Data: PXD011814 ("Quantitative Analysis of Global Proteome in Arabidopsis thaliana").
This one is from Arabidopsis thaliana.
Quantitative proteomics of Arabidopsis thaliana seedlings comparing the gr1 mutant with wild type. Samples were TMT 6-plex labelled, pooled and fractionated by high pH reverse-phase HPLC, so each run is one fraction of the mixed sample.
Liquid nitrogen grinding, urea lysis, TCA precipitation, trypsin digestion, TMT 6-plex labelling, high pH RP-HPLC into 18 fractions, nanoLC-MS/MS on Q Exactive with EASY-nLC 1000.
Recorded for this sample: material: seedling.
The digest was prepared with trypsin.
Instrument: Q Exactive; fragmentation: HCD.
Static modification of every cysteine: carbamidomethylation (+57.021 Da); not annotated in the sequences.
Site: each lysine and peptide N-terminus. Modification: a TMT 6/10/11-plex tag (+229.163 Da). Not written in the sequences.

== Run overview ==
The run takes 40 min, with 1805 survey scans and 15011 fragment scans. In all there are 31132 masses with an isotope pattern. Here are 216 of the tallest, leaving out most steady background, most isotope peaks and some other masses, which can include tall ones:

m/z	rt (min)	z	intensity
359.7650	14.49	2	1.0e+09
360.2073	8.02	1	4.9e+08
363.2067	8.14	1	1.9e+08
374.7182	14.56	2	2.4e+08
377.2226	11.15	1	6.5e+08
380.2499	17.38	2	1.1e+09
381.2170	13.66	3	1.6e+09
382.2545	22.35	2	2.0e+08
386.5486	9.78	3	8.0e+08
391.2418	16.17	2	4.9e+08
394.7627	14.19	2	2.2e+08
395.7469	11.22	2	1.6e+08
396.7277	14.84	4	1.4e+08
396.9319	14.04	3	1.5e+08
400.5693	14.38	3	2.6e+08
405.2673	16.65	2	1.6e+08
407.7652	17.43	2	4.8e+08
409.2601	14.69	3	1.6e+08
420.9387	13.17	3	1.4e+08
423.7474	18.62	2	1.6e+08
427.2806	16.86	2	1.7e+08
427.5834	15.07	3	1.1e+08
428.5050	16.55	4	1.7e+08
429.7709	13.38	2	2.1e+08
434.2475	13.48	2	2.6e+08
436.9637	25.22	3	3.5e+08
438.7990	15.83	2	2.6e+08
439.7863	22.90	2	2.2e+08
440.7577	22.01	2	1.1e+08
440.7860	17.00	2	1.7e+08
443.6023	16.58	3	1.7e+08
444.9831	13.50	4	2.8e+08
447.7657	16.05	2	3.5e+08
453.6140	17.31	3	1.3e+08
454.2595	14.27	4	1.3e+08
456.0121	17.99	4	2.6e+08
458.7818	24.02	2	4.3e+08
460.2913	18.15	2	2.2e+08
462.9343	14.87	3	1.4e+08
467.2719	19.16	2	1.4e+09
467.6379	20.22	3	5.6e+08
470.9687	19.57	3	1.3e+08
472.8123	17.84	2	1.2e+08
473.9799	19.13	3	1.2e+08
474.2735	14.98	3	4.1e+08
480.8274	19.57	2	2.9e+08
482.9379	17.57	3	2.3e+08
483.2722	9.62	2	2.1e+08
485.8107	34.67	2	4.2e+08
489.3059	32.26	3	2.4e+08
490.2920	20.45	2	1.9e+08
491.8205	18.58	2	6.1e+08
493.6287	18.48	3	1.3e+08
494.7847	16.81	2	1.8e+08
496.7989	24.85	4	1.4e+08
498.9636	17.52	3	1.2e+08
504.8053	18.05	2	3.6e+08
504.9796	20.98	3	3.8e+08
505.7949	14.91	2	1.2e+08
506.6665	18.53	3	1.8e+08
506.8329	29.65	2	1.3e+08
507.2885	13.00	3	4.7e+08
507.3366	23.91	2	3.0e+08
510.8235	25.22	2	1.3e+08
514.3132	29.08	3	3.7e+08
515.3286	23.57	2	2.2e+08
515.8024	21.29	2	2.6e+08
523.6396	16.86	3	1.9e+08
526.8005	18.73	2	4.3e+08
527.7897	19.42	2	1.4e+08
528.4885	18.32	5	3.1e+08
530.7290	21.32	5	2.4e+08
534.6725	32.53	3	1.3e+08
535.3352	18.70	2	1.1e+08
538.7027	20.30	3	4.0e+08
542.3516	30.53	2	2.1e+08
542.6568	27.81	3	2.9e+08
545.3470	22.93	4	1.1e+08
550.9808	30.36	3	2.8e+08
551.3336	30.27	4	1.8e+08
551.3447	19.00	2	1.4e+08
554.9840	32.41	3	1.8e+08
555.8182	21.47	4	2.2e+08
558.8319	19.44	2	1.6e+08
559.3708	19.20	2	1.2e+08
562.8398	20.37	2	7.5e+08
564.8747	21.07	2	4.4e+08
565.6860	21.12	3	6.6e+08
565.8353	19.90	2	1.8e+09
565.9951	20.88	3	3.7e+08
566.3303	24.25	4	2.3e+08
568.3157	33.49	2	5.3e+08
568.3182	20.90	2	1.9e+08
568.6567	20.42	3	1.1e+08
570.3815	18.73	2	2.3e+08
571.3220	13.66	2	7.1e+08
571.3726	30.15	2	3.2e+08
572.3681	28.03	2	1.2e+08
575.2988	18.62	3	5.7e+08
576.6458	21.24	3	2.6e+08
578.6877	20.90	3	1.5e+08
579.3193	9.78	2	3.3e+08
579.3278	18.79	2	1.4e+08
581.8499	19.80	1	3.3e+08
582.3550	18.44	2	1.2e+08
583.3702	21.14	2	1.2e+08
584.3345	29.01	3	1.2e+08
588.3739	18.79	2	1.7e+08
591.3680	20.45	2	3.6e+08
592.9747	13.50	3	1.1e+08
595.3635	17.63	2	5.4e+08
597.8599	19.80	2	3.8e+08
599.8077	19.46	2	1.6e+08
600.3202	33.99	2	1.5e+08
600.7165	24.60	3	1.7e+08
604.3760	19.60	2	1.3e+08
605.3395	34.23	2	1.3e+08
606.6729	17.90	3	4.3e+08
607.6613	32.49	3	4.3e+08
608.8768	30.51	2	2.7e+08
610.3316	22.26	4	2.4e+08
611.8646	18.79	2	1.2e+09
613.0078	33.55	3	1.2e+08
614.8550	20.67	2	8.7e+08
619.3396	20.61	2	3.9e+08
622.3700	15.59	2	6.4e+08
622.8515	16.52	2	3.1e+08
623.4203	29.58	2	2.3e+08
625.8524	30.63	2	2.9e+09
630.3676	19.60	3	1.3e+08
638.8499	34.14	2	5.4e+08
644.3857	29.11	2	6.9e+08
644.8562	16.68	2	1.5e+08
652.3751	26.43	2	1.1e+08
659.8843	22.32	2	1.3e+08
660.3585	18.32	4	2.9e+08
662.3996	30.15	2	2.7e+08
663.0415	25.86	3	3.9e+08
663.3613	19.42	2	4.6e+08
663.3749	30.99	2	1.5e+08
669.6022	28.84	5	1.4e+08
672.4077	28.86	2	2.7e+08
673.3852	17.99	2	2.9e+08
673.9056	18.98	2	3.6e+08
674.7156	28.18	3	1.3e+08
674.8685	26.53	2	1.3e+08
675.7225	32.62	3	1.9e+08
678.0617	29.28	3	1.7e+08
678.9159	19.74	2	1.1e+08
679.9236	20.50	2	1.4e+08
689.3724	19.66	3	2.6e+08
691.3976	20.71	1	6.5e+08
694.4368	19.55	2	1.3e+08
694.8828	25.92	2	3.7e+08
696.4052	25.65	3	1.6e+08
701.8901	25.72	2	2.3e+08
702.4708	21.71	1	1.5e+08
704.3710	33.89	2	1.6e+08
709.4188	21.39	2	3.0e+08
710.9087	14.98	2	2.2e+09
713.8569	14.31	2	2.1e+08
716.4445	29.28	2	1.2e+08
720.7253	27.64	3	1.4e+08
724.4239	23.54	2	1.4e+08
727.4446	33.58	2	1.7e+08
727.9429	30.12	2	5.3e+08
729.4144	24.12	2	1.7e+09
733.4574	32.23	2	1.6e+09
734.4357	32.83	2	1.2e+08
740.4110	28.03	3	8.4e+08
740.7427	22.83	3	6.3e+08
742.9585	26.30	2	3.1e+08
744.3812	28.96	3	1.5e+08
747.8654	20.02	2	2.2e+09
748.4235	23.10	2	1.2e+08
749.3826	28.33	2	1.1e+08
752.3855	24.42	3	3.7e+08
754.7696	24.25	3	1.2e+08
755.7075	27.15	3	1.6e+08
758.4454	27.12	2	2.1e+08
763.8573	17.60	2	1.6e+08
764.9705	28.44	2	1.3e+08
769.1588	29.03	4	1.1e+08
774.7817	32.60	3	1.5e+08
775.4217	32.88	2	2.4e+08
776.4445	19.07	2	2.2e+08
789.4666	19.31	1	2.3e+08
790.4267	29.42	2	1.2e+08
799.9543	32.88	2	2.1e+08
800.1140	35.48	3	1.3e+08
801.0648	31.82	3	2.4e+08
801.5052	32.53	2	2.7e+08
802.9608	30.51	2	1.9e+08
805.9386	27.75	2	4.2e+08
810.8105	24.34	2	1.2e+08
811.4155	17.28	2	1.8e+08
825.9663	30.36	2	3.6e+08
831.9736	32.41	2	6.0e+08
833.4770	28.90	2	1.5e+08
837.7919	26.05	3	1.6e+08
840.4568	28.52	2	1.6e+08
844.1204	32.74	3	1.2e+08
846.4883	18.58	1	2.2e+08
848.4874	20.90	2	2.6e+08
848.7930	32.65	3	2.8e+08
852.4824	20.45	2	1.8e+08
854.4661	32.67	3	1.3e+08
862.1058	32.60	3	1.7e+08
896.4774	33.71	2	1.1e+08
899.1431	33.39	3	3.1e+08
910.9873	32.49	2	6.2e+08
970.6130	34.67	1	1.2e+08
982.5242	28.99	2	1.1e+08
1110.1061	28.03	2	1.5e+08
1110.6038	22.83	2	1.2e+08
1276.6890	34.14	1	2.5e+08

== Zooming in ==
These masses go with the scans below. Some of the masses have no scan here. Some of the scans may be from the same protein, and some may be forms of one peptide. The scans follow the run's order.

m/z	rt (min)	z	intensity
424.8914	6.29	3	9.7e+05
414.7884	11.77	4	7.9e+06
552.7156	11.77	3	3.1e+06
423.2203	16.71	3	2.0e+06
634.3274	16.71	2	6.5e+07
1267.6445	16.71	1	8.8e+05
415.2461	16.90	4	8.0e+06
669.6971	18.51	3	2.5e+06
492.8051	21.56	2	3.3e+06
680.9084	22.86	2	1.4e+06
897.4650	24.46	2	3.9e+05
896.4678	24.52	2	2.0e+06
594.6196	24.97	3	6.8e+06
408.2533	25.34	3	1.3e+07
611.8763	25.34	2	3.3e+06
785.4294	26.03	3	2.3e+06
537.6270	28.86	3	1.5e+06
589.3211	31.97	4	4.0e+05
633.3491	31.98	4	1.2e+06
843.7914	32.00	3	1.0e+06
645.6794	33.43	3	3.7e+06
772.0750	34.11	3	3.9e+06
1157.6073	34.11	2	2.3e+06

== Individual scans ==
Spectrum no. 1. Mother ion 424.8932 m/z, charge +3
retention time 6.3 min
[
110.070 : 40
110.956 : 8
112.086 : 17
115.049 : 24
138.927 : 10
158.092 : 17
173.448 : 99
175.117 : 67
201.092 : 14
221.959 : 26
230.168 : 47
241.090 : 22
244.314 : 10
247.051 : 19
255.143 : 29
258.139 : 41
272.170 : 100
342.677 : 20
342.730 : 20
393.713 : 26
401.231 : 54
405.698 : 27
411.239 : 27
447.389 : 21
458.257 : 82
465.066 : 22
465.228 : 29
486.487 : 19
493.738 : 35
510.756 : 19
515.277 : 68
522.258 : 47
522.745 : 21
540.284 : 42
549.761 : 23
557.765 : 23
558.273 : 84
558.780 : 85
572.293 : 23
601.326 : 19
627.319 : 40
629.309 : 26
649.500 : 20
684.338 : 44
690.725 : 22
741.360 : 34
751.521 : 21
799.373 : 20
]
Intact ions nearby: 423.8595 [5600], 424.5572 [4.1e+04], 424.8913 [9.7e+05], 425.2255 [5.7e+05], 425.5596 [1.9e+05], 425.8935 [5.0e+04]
Likeliest peptide: GGGGGGGSERPR
Certainty: almost certain
Source protein: ATP-dependent Clp protease proteolytic subunit-related protein 1, chloroplastic (CLPR1, Q9XJ35)
Peaks accounted for: y2 (272.170); b4 (458.257); b5 (515.277); y1 (175.117); b3 (401.231); tag ion (230.168); y6-NH3 (684.338); y4-NH3 (540.284); y5-NH3 (627.319); y11(2+) (493.738); y7-NH3 (741.360); y2-NH3 (255.143); y10(2+) (465.228); y3-NH3 (411.239); b7 (629.309); GG internal (115.049); b6 (572.293); y6-NH3(2+) (342.677); y1-NH3 (158.092); imm(R-NH3) (112.086)

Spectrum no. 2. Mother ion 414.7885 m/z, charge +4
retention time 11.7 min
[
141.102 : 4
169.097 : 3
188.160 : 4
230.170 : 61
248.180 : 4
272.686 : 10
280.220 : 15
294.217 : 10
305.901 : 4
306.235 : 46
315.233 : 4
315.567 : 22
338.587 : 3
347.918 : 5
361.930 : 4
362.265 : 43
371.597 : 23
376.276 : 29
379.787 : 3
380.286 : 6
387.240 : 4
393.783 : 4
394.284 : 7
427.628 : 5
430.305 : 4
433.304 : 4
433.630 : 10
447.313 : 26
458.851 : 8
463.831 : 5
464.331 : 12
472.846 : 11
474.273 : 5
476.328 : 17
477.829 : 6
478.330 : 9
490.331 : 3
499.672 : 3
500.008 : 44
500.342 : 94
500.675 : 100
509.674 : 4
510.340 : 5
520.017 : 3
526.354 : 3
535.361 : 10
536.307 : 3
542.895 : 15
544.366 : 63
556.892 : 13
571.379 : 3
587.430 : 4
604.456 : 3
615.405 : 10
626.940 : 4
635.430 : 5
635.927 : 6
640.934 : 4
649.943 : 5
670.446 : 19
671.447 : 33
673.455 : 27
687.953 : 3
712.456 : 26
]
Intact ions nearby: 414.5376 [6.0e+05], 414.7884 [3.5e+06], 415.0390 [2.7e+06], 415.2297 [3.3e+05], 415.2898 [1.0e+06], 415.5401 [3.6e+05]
Likeliest peptide: KKPAPAK
Certainty: almost certain
Source protein: Chlorophyll a-b binding protein CP26, chloroplastic (LHCB5, Q9XF89)
Peaks accounted for: y3 (544.366); tag ion (230.170); y1 (376.276); y2 (447.313); y5 (712.456); b4(3+) (371.597); b2(3+) (315.567); b4(2+) (556.892); b2-NH3(2+) (464.331); b2(2+) (472.846); y6(2+) (535.361); y4 (615.405); b1(2+) (294.217); y3(2+) (272.686); b3(3+) (347.918); b6(3+) (427.628); b1 (587.430); b6(2+) (640.934); y3-H2O (526.354)

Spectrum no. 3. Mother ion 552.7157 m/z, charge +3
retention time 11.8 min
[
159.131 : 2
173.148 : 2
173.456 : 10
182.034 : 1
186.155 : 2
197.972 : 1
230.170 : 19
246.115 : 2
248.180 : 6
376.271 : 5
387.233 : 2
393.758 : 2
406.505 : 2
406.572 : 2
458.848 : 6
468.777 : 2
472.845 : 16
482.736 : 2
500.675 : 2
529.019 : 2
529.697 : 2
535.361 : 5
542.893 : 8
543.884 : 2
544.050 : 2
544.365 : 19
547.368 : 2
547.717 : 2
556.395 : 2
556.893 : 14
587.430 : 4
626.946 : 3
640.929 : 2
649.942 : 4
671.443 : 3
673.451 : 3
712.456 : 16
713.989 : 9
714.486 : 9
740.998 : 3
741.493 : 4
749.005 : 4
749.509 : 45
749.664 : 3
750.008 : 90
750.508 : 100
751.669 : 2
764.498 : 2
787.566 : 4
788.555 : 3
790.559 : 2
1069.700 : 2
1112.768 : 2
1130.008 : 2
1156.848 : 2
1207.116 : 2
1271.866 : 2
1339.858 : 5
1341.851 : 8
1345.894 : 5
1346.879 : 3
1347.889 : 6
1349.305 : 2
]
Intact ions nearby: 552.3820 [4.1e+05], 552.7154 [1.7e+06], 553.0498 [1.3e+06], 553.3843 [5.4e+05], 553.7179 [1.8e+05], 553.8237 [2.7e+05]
Same neutral mass as scan 2, at another charge and at about the same time. Recurring here: that scan's b1, b2(2+), b4(2+), b6(2+), y1, y3, y5 and y6(2+).
Likeliest peptide: KKPAPAK
Certainty: highly likely
Source protein: Chlorophyll a-b binding protein CP26, chloroplastic (LHCB5, Q9XF89)
Peaks accounted for: y3 (544.365); tag ion (230.170); b2(2+) (472.845); y5 (712.456); b4(2+) (556.893); y6(2+) (535.361); y1 (376.271); b1 (587.430); b4 (1112.768); b6(2+) (640.929); y6 (1069.700)

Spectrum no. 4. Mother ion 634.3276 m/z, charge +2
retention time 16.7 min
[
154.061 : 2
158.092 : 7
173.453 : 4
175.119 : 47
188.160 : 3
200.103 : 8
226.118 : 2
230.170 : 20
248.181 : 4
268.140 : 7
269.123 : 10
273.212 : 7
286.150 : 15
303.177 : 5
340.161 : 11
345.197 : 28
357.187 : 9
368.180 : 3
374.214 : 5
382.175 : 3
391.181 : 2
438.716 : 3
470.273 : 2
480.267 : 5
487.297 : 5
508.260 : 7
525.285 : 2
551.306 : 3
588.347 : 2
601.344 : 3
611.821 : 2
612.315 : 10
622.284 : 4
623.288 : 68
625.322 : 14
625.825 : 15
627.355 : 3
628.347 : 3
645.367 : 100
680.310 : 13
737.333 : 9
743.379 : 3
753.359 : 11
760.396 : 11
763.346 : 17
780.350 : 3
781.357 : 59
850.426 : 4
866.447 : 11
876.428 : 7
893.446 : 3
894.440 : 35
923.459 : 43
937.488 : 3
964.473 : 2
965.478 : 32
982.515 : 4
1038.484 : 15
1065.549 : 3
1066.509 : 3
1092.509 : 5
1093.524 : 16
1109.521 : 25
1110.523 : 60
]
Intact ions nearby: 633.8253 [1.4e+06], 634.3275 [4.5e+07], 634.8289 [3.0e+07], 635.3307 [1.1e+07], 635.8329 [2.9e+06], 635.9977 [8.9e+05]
Likeliest peptide: DYDGTLAQR
Certainty: almost certain
Source protein: ATP-dependent Clp protease proteolytic subunit-related protein 1, chloroplastic (CLPR1, Q9XJ35)
Peaks accounted for: y6 (645.367); b3 (623.288); b5 (781.357); y1 (175.119); y8 (923.459); b6 (894.440); b7 (965.478); b1 (345.197); tag ion (230.170); b5-H2O (763.346); y2-NH3 (286.150); precursor-H2O(2+) isotope (625.825); precursor-H2O(2+) (625.322); b4 (680.310); a6 (866.447); a5 (753.359); y7 (760.396); y3-NH3 (357.187); AQ internal (200.103); b2 (508.260); y1-NH3 (158.092); b6-H2O (876.428); y3 (374.214); a2 (480.267); y4 (487.297); y2 (303.177); a7 (937.488); y6-H2O (627.355); y6-NH3 (628.347); y5 (588.347); y4-NH3 (470.273)

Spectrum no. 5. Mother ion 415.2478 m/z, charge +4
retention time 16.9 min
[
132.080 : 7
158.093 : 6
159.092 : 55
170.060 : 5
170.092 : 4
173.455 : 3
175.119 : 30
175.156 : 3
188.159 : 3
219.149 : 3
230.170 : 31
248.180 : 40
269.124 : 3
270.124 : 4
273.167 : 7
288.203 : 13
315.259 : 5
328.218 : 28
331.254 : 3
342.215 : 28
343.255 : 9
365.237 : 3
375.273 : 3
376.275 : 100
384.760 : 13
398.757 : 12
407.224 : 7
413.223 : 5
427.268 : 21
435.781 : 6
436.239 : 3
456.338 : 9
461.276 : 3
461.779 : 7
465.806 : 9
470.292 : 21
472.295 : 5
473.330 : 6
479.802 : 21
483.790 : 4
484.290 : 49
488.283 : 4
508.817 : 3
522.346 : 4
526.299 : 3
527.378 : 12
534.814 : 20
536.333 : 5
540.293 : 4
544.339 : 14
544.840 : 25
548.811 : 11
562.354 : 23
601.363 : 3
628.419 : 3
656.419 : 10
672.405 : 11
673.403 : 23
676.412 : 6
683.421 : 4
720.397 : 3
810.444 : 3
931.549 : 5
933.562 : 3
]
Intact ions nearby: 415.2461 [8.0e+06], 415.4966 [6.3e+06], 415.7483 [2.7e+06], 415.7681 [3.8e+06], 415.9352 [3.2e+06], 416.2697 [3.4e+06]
Likeliest peptide: no reliable match

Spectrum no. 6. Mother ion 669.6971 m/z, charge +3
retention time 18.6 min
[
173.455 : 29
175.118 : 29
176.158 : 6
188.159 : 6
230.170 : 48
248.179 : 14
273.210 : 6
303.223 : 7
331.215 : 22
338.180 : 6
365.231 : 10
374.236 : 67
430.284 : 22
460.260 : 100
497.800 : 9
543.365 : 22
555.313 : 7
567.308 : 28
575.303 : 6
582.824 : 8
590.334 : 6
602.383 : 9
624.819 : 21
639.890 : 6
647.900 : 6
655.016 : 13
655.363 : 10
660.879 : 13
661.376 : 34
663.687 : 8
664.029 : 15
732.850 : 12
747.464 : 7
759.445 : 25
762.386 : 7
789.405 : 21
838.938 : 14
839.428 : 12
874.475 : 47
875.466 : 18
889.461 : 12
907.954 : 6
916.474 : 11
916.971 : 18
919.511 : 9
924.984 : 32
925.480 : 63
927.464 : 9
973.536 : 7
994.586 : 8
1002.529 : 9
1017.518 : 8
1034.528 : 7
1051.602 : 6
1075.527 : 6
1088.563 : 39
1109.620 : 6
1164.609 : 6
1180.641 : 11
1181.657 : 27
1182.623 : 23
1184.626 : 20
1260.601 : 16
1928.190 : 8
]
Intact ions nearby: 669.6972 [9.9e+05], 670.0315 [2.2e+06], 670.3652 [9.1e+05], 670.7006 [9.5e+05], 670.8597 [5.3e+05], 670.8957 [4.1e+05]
Likeliest peptide: TVLTDDVDGDQSKR
Certainty: almost certain
Source protein: hypothetical protein (AT9943_LOCUS9770, A0A7G2EEM9)
Peaks accounted for: y6(2+) (460.260); y4(2+) (374.236); tag ion (230.170); b6 (874.475); b8 (1088.563); y1 (175.118); y8(2+) (567.308); b5 (759.445); b3 (543.365); b1 (331.215); b2 (430.284); y12(2+) (789.405); y9(2+) (624.819); b13(2+) (916.971); b10 (1260.601); precursor-NH3(3+) (664.029); y13(2+) (838.938); y11(2+) (732.850); y4-H2O(2+) (365.231); y6 (919.511); y3-NH3 (602.383); y7-NH3 (1017.518); precursor-H2O(3+) (663.687); y7 (1034.528); b7 (973.536); a1 (303.223); y4 (747.464)

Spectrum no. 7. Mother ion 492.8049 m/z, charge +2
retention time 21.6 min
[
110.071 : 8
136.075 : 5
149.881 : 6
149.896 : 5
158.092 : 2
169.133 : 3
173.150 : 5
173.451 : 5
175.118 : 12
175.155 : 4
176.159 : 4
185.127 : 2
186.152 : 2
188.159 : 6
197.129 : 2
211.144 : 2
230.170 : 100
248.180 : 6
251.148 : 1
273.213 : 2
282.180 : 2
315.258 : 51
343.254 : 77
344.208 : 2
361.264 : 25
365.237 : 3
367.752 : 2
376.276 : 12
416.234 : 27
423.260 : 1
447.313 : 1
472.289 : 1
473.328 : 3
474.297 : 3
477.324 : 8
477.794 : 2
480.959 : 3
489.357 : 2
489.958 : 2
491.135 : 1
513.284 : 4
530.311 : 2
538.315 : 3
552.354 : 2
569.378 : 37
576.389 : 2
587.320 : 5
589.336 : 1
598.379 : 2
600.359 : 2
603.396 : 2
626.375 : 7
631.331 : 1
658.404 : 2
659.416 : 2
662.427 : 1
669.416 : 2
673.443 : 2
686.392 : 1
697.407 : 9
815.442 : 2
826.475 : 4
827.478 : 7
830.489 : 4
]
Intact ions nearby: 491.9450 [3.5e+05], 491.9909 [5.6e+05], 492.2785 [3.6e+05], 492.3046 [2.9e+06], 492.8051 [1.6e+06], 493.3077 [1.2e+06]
Likeliest peptide: ADPLALR
Certainty: highly likely
Source protein: Mitogen-activated protein kinase 8 (MPK8, Q9LM33) (or a close relative)
Peaks accounted for: tag ion (230.170); y5 (569.378); b2 (416.234); y1 (175.118); b5 (697.407); b4 (626.375); b3 (513.284); a1 (273.213); a4 (598.379); a5 (669.416); y5-NH3 (552.354); y1-NH3 (158.092)

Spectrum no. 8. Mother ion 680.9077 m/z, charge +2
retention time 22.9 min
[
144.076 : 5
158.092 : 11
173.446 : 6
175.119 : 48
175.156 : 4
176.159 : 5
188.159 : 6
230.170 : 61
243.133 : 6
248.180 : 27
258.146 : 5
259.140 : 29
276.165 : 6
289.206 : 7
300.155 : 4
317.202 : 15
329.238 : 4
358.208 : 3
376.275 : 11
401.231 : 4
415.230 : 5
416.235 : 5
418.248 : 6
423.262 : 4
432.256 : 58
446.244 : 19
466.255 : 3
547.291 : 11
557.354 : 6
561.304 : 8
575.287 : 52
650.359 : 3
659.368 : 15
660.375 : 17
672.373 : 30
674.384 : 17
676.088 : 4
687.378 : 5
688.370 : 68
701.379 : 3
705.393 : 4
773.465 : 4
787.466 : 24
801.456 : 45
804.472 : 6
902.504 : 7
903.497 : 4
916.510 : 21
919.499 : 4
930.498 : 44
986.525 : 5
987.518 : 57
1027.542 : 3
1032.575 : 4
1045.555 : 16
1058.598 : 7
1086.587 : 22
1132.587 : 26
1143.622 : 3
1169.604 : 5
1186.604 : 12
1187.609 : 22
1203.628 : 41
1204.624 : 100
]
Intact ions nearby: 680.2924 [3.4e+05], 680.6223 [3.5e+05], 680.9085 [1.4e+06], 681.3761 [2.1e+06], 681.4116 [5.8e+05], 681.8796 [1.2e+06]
Likeliest peptide: VIDVEEAK
Certainty: more likely than not
Source protein: Protein DETOXIFICATION 19 (DTX19, Q9LUH2), if the peptide is right
Peaks accounted for: y4-NH3 (688.370); tag ion (230.170); y1 (376.275); b3 (557.354); y5 (804.472); y4-H2O (687.378); b1 (329.238); y7 (1032.575); y6 (919.499); y4 (705.393)

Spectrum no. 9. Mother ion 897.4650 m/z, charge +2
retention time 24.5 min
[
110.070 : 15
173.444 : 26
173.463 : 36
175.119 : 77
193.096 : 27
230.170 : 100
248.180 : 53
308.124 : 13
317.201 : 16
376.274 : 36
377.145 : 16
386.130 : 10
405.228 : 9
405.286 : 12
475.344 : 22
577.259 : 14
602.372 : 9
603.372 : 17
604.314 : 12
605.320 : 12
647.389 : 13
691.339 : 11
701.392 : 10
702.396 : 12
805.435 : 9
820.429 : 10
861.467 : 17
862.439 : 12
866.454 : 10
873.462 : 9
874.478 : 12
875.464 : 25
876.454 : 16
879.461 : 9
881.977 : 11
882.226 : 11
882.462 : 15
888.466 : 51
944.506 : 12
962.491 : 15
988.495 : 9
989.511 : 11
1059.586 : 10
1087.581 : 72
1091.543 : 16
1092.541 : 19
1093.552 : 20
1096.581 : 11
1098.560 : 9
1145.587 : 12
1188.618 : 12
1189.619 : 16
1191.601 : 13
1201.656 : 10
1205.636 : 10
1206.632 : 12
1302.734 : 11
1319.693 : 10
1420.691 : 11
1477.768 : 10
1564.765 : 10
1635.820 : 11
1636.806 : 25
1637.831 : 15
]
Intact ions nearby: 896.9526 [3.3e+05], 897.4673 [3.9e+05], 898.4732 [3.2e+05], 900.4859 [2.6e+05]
Likeliest peptide: SGTESLGTELQGIDR via the M+2 peak
Certainty: highly likely
Source protein: Vacuolar protein sorting-associated protein 25 (VPS25, Q8VZC9)
Peaks accounted for: tag ion (230.170); y1 (175.119); b9 2nd isotope (1093.552); b9 isotope (1092.541); b7 (861.467); y11 isotope (1189.619); b1 (317.201); b9 (1091.543); b8 (962.491); y6 isotope (702.396); b4 isotope (605.320); b8-H2O (944.506); y11 (1188.618); b4 (604.314); b5 (691.339); y6 (701.392); y9 (988.495)

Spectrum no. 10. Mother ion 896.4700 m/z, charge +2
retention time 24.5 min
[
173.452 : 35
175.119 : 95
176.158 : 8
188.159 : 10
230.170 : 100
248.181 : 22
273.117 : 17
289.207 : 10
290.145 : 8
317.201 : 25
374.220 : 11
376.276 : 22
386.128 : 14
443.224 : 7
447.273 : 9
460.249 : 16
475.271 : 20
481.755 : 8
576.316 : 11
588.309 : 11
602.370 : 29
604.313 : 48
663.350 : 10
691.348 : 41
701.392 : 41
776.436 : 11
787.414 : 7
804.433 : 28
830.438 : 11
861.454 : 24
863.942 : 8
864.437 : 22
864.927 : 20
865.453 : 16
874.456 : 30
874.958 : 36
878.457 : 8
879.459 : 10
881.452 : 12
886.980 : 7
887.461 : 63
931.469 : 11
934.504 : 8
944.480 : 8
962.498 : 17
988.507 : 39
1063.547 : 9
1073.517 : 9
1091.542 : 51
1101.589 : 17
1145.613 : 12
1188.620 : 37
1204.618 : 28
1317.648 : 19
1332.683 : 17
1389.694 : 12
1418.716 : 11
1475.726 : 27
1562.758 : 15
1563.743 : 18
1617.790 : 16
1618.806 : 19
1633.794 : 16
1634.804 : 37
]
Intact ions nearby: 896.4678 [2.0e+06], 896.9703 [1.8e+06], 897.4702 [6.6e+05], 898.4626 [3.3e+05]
Likeliest peptide: SGTESLGTELQGIDR
Certainty: almost certain
Source protein: Vacuolar protein sorting-associated protein 25 (VPS25, Q8VZC9)
Peaks accounted for: tag ion (230.170); y1 (175.119); precursor-H2O(2+) (887.461); b9 (1091.542); b4 (604.313); y6 (701.392); b5 (691.348); y9 (988.507); y11 (1188.620); b10 (1204.618); b6 (804.433); y14 (1475.726); b1 (317.201); b7 (861.454); b3 (475.271); b14 isotope (1618.806); y12 (1317.648); y10 (1101.589); b11 (1332.683); b8 (962.498); y2-NH3 (273.117); y4 (460.249); b14 (1617.790); b12 (1389.694); a4 (576.316); y5 (588.309); a6 (776.436); y8 (931.469); y7 (830.438); y13 (1418.716); b2 (374.220); a1 (289.207); a5 (663.350); b9-H2O (1073.517); a9 (1063.547); a3 (447.273); b8-H2O (944.480); y2 (290.145); a8 (934.504); y4-NH3 (443.224)

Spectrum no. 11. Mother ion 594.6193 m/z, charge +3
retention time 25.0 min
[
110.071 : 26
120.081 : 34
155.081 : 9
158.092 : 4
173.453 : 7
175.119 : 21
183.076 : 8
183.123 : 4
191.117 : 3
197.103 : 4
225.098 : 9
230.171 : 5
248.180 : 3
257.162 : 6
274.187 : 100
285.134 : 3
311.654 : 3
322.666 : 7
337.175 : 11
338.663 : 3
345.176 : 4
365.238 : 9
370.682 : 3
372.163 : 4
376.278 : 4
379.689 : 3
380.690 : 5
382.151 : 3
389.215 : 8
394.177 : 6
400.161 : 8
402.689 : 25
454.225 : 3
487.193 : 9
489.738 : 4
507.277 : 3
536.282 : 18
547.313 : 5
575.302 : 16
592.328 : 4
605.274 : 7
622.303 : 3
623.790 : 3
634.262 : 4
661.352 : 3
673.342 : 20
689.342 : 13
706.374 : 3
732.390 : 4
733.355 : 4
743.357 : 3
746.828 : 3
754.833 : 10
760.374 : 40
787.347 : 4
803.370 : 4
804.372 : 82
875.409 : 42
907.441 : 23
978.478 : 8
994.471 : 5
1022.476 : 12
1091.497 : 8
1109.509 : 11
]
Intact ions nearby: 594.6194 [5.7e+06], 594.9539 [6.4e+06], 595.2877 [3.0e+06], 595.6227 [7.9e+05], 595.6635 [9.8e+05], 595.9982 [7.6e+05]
Likeliest peptide: no confident match

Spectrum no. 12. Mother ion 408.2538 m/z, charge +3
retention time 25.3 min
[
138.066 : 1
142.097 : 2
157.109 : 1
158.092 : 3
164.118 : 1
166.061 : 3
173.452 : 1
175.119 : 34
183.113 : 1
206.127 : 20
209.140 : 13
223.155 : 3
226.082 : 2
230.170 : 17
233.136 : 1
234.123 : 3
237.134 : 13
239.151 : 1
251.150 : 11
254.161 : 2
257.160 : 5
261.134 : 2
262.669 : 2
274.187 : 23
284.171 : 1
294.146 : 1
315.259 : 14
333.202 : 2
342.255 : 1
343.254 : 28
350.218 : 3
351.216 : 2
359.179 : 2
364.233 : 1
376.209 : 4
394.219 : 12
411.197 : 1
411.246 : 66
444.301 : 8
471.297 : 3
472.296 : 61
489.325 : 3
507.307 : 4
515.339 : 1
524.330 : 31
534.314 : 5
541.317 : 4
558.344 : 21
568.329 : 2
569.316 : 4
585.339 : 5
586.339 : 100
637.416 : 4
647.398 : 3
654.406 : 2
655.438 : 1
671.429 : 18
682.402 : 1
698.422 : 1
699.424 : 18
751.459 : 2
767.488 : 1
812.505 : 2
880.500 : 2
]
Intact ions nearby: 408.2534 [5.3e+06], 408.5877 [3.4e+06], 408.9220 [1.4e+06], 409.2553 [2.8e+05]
Likeliest peptide: IENLLHVR
Certainty: almost certain
Source protein: Aminopeptidase P2 (APP2, Q8RY11)
Peaks accounted for: b3 (586.339); y3 (411.246); b2 (472.296); y1 (175.119); y4 (524.330); b1 (343.254); y2 (274.187); a3 (558.344); y3(2+) (206.127); b4 (699.424); a4 (671.429); tag ion (230.170); a1 (315.259); HV internal (237.134); HV-CO internal (209.140); y3-NH3 (394.219); LH internal (251.150); a2 (444.301); y2-NH3 (257.160); b3-NH3 (569.316); y4-NH3 (507.307); y5 (637.416); y1-NH3 (158.092); LHV internal (350.218); LH-CO internal (223.155); y7 (880.500); b5 (812.505); y4(2+) (262.669); b3-H2O (568.329); y6 (751.459); b4-NH3 (682.402); y1-H2O (157.109); LLH internal (364.233)

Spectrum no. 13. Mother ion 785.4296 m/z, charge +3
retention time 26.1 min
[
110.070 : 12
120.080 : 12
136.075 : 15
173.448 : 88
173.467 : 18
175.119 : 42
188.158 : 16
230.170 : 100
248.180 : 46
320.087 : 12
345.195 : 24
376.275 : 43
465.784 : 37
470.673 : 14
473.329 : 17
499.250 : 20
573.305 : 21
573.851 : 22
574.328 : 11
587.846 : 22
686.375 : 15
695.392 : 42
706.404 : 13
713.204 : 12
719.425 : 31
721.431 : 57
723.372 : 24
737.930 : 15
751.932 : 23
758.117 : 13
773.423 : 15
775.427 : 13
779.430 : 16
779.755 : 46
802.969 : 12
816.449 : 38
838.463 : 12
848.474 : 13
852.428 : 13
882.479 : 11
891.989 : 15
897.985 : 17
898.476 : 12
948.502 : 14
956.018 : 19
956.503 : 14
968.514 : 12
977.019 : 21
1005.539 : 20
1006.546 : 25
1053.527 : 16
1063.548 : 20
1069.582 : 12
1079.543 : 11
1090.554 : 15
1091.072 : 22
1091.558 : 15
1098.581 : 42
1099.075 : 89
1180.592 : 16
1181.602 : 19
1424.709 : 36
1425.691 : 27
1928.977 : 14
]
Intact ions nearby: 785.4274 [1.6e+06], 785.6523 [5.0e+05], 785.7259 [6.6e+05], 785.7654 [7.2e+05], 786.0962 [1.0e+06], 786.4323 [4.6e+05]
Likeliest peptide: DVEKPFTNLEYTGINR
Certainty: almost certain
Source protein: Metal ion-binding protein (At3g62010, F4IX22)
Peaks accounted for: tag ion (230.170); precursor-NH3(3+) (779.755); b8(2+) (695.392); y1 (175.119); b10(2+) (816.449); b4(2+) (465.784); y12 (1424.709); b1 (345.195); y6 (723.372); b9(2+) (751.932); b6(2+) (587.846); b13(2+) (977.019); b3 (573.305); y15(2+) (1005.539); y14(2+) (956.018); y10 isotope (1181.602); b11(2+) (897.985); precursor-H2O(3+) (779.430); y10 (1180.592); b8-H2O(2+) (686.375); imm(Y) (136.075); b12(2+) (948.502); y7 (852.428); b13-NH3(2+) (968.514); imm(F) (120.080); y9 (1079.543); y13-H2O(2+) (882.479)

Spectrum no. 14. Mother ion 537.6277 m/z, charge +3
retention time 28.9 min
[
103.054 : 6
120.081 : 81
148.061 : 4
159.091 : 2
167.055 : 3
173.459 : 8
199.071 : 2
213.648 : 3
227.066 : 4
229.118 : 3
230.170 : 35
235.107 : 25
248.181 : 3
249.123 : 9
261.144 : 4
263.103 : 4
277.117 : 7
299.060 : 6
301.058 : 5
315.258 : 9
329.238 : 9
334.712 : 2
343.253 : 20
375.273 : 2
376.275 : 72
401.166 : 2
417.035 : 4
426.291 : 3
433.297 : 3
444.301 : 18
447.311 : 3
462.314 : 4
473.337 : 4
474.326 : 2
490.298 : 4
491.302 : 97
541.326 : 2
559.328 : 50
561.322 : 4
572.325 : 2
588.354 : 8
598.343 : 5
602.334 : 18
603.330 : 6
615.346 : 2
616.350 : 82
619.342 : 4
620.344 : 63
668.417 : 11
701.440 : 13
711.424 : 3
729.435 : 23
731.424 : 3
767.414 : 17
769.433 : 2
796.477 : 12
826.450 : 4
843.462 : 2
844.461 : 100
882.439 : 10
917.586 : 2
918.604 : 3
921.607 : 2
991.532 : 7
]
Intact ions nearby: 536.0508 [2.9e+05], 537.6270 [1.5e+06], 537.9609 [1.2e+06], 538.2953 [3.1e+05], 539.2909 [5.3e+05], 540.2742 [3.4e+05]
Likeliest peptide: ITN[Deamidated]GLDFEDK
Certainty: almost certain
Source protein: Chlorophyll a-b binding protein CP26, chloroplastic (LHCB5, Q9XF89)
Peaks accounted for: b6 (844.461); y2 (491.302); b4 (616.350); imm(F) (120.081); y1 (376.275); y3 (620.344); b3 (559.328); tag ion (230.170); DF-CO internal (235.107); b5 (729.435); b1 (343.253); y3-H2O (602.334); b2 (444.301); y4 (767.414); a5 (701.440); y5 (882.439); a1 (315.258); FE-CO internal (249.123); a4 (588.354); FE internal (277.117); b7 (991.532); b4-H2O (598.343); b6-H2O (826.450); DF internal (263.103); LD internal (229.118); b2-H2O (426.291); b5-H2O (711.424); N[Deamidated]GLD internal (401.166)

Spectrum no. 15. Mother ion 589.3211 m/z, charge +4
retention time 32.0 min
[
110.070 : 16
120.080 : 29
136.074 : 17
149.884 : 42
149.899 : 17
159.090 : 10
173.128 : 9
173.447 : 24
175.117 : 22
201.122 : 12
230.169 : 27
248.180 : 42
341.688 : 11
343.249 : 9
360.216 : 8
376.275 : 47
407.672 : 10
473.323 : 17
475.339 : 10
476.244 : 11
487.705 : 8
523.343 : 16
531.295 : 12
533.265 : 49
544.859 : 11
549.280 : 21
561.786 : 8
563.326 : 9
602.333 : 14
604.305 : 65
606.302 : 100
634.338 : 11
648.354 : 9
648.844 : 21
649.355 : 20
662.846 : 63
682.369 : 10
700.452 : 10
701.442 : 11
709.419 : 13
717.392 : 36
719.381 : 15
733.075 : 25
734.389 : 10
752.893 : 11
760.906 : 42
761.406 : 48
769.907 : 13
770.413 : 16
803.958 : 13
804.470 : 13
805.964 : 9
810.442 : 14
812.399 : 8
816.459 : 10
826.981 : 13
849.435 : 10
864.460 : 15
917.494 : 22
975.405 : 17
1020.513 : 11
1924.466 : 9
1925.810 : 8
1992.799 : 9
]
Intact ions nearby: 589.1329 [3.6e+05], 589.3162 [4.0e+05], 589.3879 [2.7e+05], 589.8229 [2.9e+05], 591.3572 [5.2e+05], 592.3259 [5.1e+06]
Likeliest peptide: HLSDPFGNNLLTVIAGTAER
Certainty: almost certain
Source protein: Chlorophyll a-b binding protein CP26, chloroplastic (LHCB5, Q9XF89)
Peaks accounted for: b9(2+) (606.302); y6 (604.305); b10(2+) (662.846); y5 (533.265); b5-H2O (761.406); b12-H2O(2+) (760.906); y7 (717.392); imm(F) (120.080); tag ion (230.169); y1 (175.117); y9 (917.494); b8(2+) (549.280); b12(2+) isotope (770.413); imm(H) (110.070); b11(2+) (719.381); b13-H2O(2+) (810.442); b12(2+) (769.907); LS internal (201.122); y4 (476.244); b4(2+) (341.688); b4 (682.369); y8 (816.459); LS-CO internal (173.128); y11-H2O(2+) (563.326)

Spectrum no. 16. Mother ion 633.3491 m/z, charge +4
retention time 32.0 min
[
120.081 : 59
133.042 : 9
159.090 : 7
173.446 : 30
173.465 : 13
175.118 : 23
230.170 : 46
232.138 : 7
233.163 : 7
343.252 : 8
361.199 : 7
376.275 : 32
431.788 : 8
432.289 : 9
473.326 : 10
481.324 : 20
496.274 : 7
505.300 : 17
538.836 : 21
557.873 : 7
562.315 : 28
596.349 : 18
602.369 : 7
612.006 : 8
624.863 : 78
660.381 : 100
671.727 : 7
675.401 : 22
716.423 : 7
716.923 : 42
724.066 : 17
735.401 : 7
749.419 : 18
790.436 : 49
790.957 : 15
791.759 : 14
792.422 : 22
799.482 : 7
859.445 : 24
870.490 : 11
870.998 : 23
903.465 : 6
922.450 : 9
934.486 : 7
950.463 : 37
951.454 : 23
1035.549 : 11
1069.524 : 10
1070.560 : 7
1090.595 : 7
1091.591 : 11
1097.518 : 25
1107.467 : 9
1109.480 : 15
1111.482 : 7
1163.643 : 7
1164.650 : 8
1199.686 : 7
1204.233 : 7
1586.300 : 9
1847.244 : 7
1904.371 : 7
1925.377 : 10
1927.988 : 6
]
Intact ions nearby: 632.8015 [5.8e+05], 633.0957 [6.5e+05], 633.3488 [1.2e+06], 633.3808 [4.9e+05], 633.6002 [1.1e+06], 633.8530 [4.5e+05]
Likeliest peptide: FQGLDCFLAGDDVKEK via the M+1 peak
Certainty: almost certain
Source protein: Haloacid dehalogenase-like hydrolase domain-containing protein At4g39970 (At4g39970, Q680K2)
Peaks accounted for: y8(2+) (660.381); y7(2+) (624.863); imm(F) (120.081); b5 (790.436); tag ion (230.170); y9(2+) (716.923); b6 (950.463); y1 (376.275); b3 (562.315); b7 (1097.518); y11(2+) isotope (870.998); b4 (675.401); y5(2+) (538.836); y4(2+) (481.324); y6(2+) (596.349); b2 (505.300); y11(2+) (870.490); a7 (1069.524); imm(C(cam)) (133.042); y3(2+) isotope (432.289); y3(2+) (431.788)

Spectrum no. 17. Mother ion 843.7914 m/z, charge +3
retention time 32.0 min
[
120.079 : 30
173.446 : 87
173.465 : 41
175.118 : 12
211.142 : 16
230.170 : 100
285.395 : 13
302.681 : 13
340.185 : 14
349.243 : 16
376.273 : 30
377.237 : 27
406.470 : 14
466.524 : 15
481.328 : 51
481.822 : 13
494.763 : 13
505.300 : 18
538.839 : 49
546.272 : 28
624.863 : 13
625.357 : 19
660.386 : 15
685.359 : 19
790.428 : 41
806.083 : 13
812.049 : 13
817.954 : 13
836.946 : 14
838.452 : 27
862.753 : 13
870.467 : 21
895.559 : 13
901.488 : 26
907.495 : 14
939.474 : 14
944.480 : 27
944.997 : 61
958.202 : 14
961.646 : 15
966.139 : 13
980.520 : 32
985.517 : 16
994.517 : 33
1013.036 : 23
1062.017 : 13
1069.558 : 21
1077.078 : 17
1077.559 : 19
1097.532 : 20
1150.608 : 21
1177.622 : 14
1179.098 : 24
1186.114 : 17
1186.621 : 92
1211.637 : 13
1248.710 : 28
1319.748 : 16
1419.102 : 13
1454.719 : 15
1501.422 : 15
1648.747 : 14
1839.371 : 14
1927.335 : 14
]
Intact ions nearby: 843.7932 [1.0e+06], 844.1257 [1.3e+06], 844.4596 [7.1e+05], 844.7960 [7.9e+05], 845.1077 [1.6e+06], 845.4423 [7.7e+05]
Likeliest peptide: FQGLDCFLAGDDVKEK
Certainty: almost certain
Source protein: Haloacid dehalogenase-like hydrolase domain-containing protein At4g39970 (At4g39970, Q680K2)
Peaks accounted for: tag ion (230.170); y4(2+) (481.328); y5(2+) (538.839); b5 (790.428); imm(F) (120.079); y1 (376.273); y7 (1248.710); b1 (377.237); b14(2+) (1013.036); y11(2+) (870.467); b7 (1097.532); b15(2+) (1077.559); b2 (505.300); y15(2+) (1077.078); a1 (349.243); y8 (1319.748); y8(2+) (660.386); y4 (961.646); y7(2+) (624.863)

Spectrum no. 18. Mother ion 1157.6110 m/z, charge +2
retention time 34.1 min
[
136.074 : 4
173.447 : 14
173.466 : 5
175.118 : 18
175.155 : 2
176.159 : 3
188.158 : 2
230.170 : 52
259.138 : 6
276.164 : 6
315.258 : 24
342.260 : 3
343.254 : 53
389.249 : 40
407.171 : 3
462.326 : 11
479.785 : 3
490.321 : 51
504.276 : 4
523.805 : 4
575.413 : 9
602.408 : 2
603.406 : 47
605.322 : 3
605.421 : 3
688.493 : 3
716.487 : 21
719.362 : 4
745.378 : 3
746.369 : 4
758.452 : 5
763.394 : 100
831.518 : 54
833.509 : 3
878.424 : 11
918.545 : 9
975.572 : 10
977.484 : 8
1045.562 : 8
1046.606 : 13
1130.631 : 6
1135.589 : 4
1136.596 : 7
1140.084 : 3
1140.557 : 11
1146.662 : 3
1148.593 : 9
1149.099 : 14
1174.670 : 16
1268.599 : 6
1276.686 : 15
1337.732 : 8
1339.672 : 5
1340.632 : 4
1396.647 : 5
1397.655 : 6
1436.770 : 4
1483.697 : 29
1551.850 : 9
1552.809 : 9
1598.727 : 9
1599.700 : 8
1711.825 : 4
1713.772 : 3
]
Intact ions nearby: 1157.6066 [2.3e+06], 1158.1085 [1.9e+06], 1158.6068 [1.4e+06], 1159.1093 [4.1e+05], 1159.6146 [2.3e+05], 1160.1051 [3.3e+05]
Likeliest peptide: LFLLDSGAQYVDGTTDITR
Certainty: almost certain
Source protein: Aminopeptidase P2 (APP2, Q8RY11)
Peaks accounted for: y7 (763.394); b5 (831.518); b1 (343.254); tag ion (230.170); b2 (490.321); b3 (603.406); y3 (389.249); y14 (1483.697); a1 (315.258); b4 (716.487); y1 (175.118); b9 (1174.670); precursor-NH3(2+) (1149.099); b8 (1046.606); y8 (878.424); y10 (1140.557); a2 (462.326); b7 (975.572); b12 (1551.850); b6 (918.545); a3 (575.413); precursor-H2O(2+) (1148.593); y15 (1598.727); b10 (1337.732); y9 (977.484); y13 isotope (1397.655); y2 (276.164); y11 (1268.599); y2-NH3 (259.138); y13 (1396.647); y12 (1339.672); y7-NH3 (746.369); y4 (504.276); b11 (1436.770); y16 (1711.825); imm(Y) (136.074); y7-H2O (745.378); a4 (688.493); y5 (605.322); a9 (1146.662)

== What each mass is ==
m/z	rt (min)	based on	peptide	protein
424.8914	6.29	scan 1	GGGGGGGSERPR	CLPR1
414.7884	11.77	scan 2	KKPAPAK	LHCB5
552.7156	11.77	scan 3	KKPAPAK	LHCB5
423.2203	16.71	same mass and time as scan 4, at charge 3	DYDGTLAQR	CLPR1
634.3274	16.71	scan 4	DYDGTLAQR	CLPR1
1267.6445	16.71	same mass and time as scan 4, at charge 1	DYDGTLAQR	CLPR1
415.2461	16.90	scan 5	unknown	-
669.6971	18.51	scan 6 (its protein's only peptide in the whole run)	TVLTDDVDGDQSKR	hypothetical protein (A0A7G2EEM9) (rests on one peptide)
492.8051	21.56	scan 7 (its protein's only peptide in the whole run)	ADPLALR	MPK8 (or a close relative) (rests on one peptide)
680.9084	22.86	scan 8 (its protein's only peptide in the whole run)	VIDVEEAK (uncertain)	DTX19, if the peptide is right (rests on one peptide)
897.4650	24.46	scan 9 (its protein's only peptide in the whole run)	SGTESLGTELQGIDR via the M+2 peak	VPS25 (rests on one peptide)
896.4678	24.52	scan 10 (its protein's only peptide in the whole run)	SGTESLGTELQGIDR	VPS25 (rests on one peptide)
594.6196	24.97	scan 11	unknown	-
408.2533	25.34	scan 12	IENLLHVR	APP2
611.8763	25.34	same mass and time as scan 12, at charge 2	IENLLHVR	APP2
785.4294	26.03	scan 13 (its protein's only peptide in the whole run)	DVEKPFTNLEYTGINR	Metal ion-binding protein (F4IX22) (rests on one peptide)
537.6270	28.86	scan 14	ITN[Deamidated]GLDFEDK	LHCB5
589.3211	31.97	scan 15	HLSDPFGNNLLTVIAGTAER	LHCB5
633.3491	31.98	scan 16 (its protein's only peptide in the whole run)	FQGLDCFLAGDDVKEK via the M+1 peak	At4g39970 (rests on one peptide)
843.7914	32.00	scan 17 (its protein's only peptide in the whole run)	FQGLDCFLAGDDVKEK	At4g39970 (rests on one peptide)
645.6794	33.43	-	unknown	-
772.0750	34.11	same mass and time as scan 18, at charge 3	LFLLDSGAQYVDGTTDITR	APP2
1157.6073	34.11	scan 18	LFLLDSGAQYVDGTTDITR	APP2

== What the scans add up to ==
- Scans 1 and 4: 2 peptides of ATP-dependent Clp protease proteolytic subunit-related protein 1, chloroplastic (CLPR1, Q9XJ35). These scans cover residues 155-166 and 363-371 of its 387 residues.
- Scans 2, 3, 14 and 15: 3 peptides of Chlorophyll a-b binding protein CP26, chloroplastic (LHCB5, Q9XF89). These scans cover residues 42-48, 190-199 and 257-276 of its 280 residues.
- Scans 12 and 18: 2 peptides of Aminopeptidase P2 (APP2, Q8RY11). These scans cover residues 502-520 and 627-634 of its 710 residues.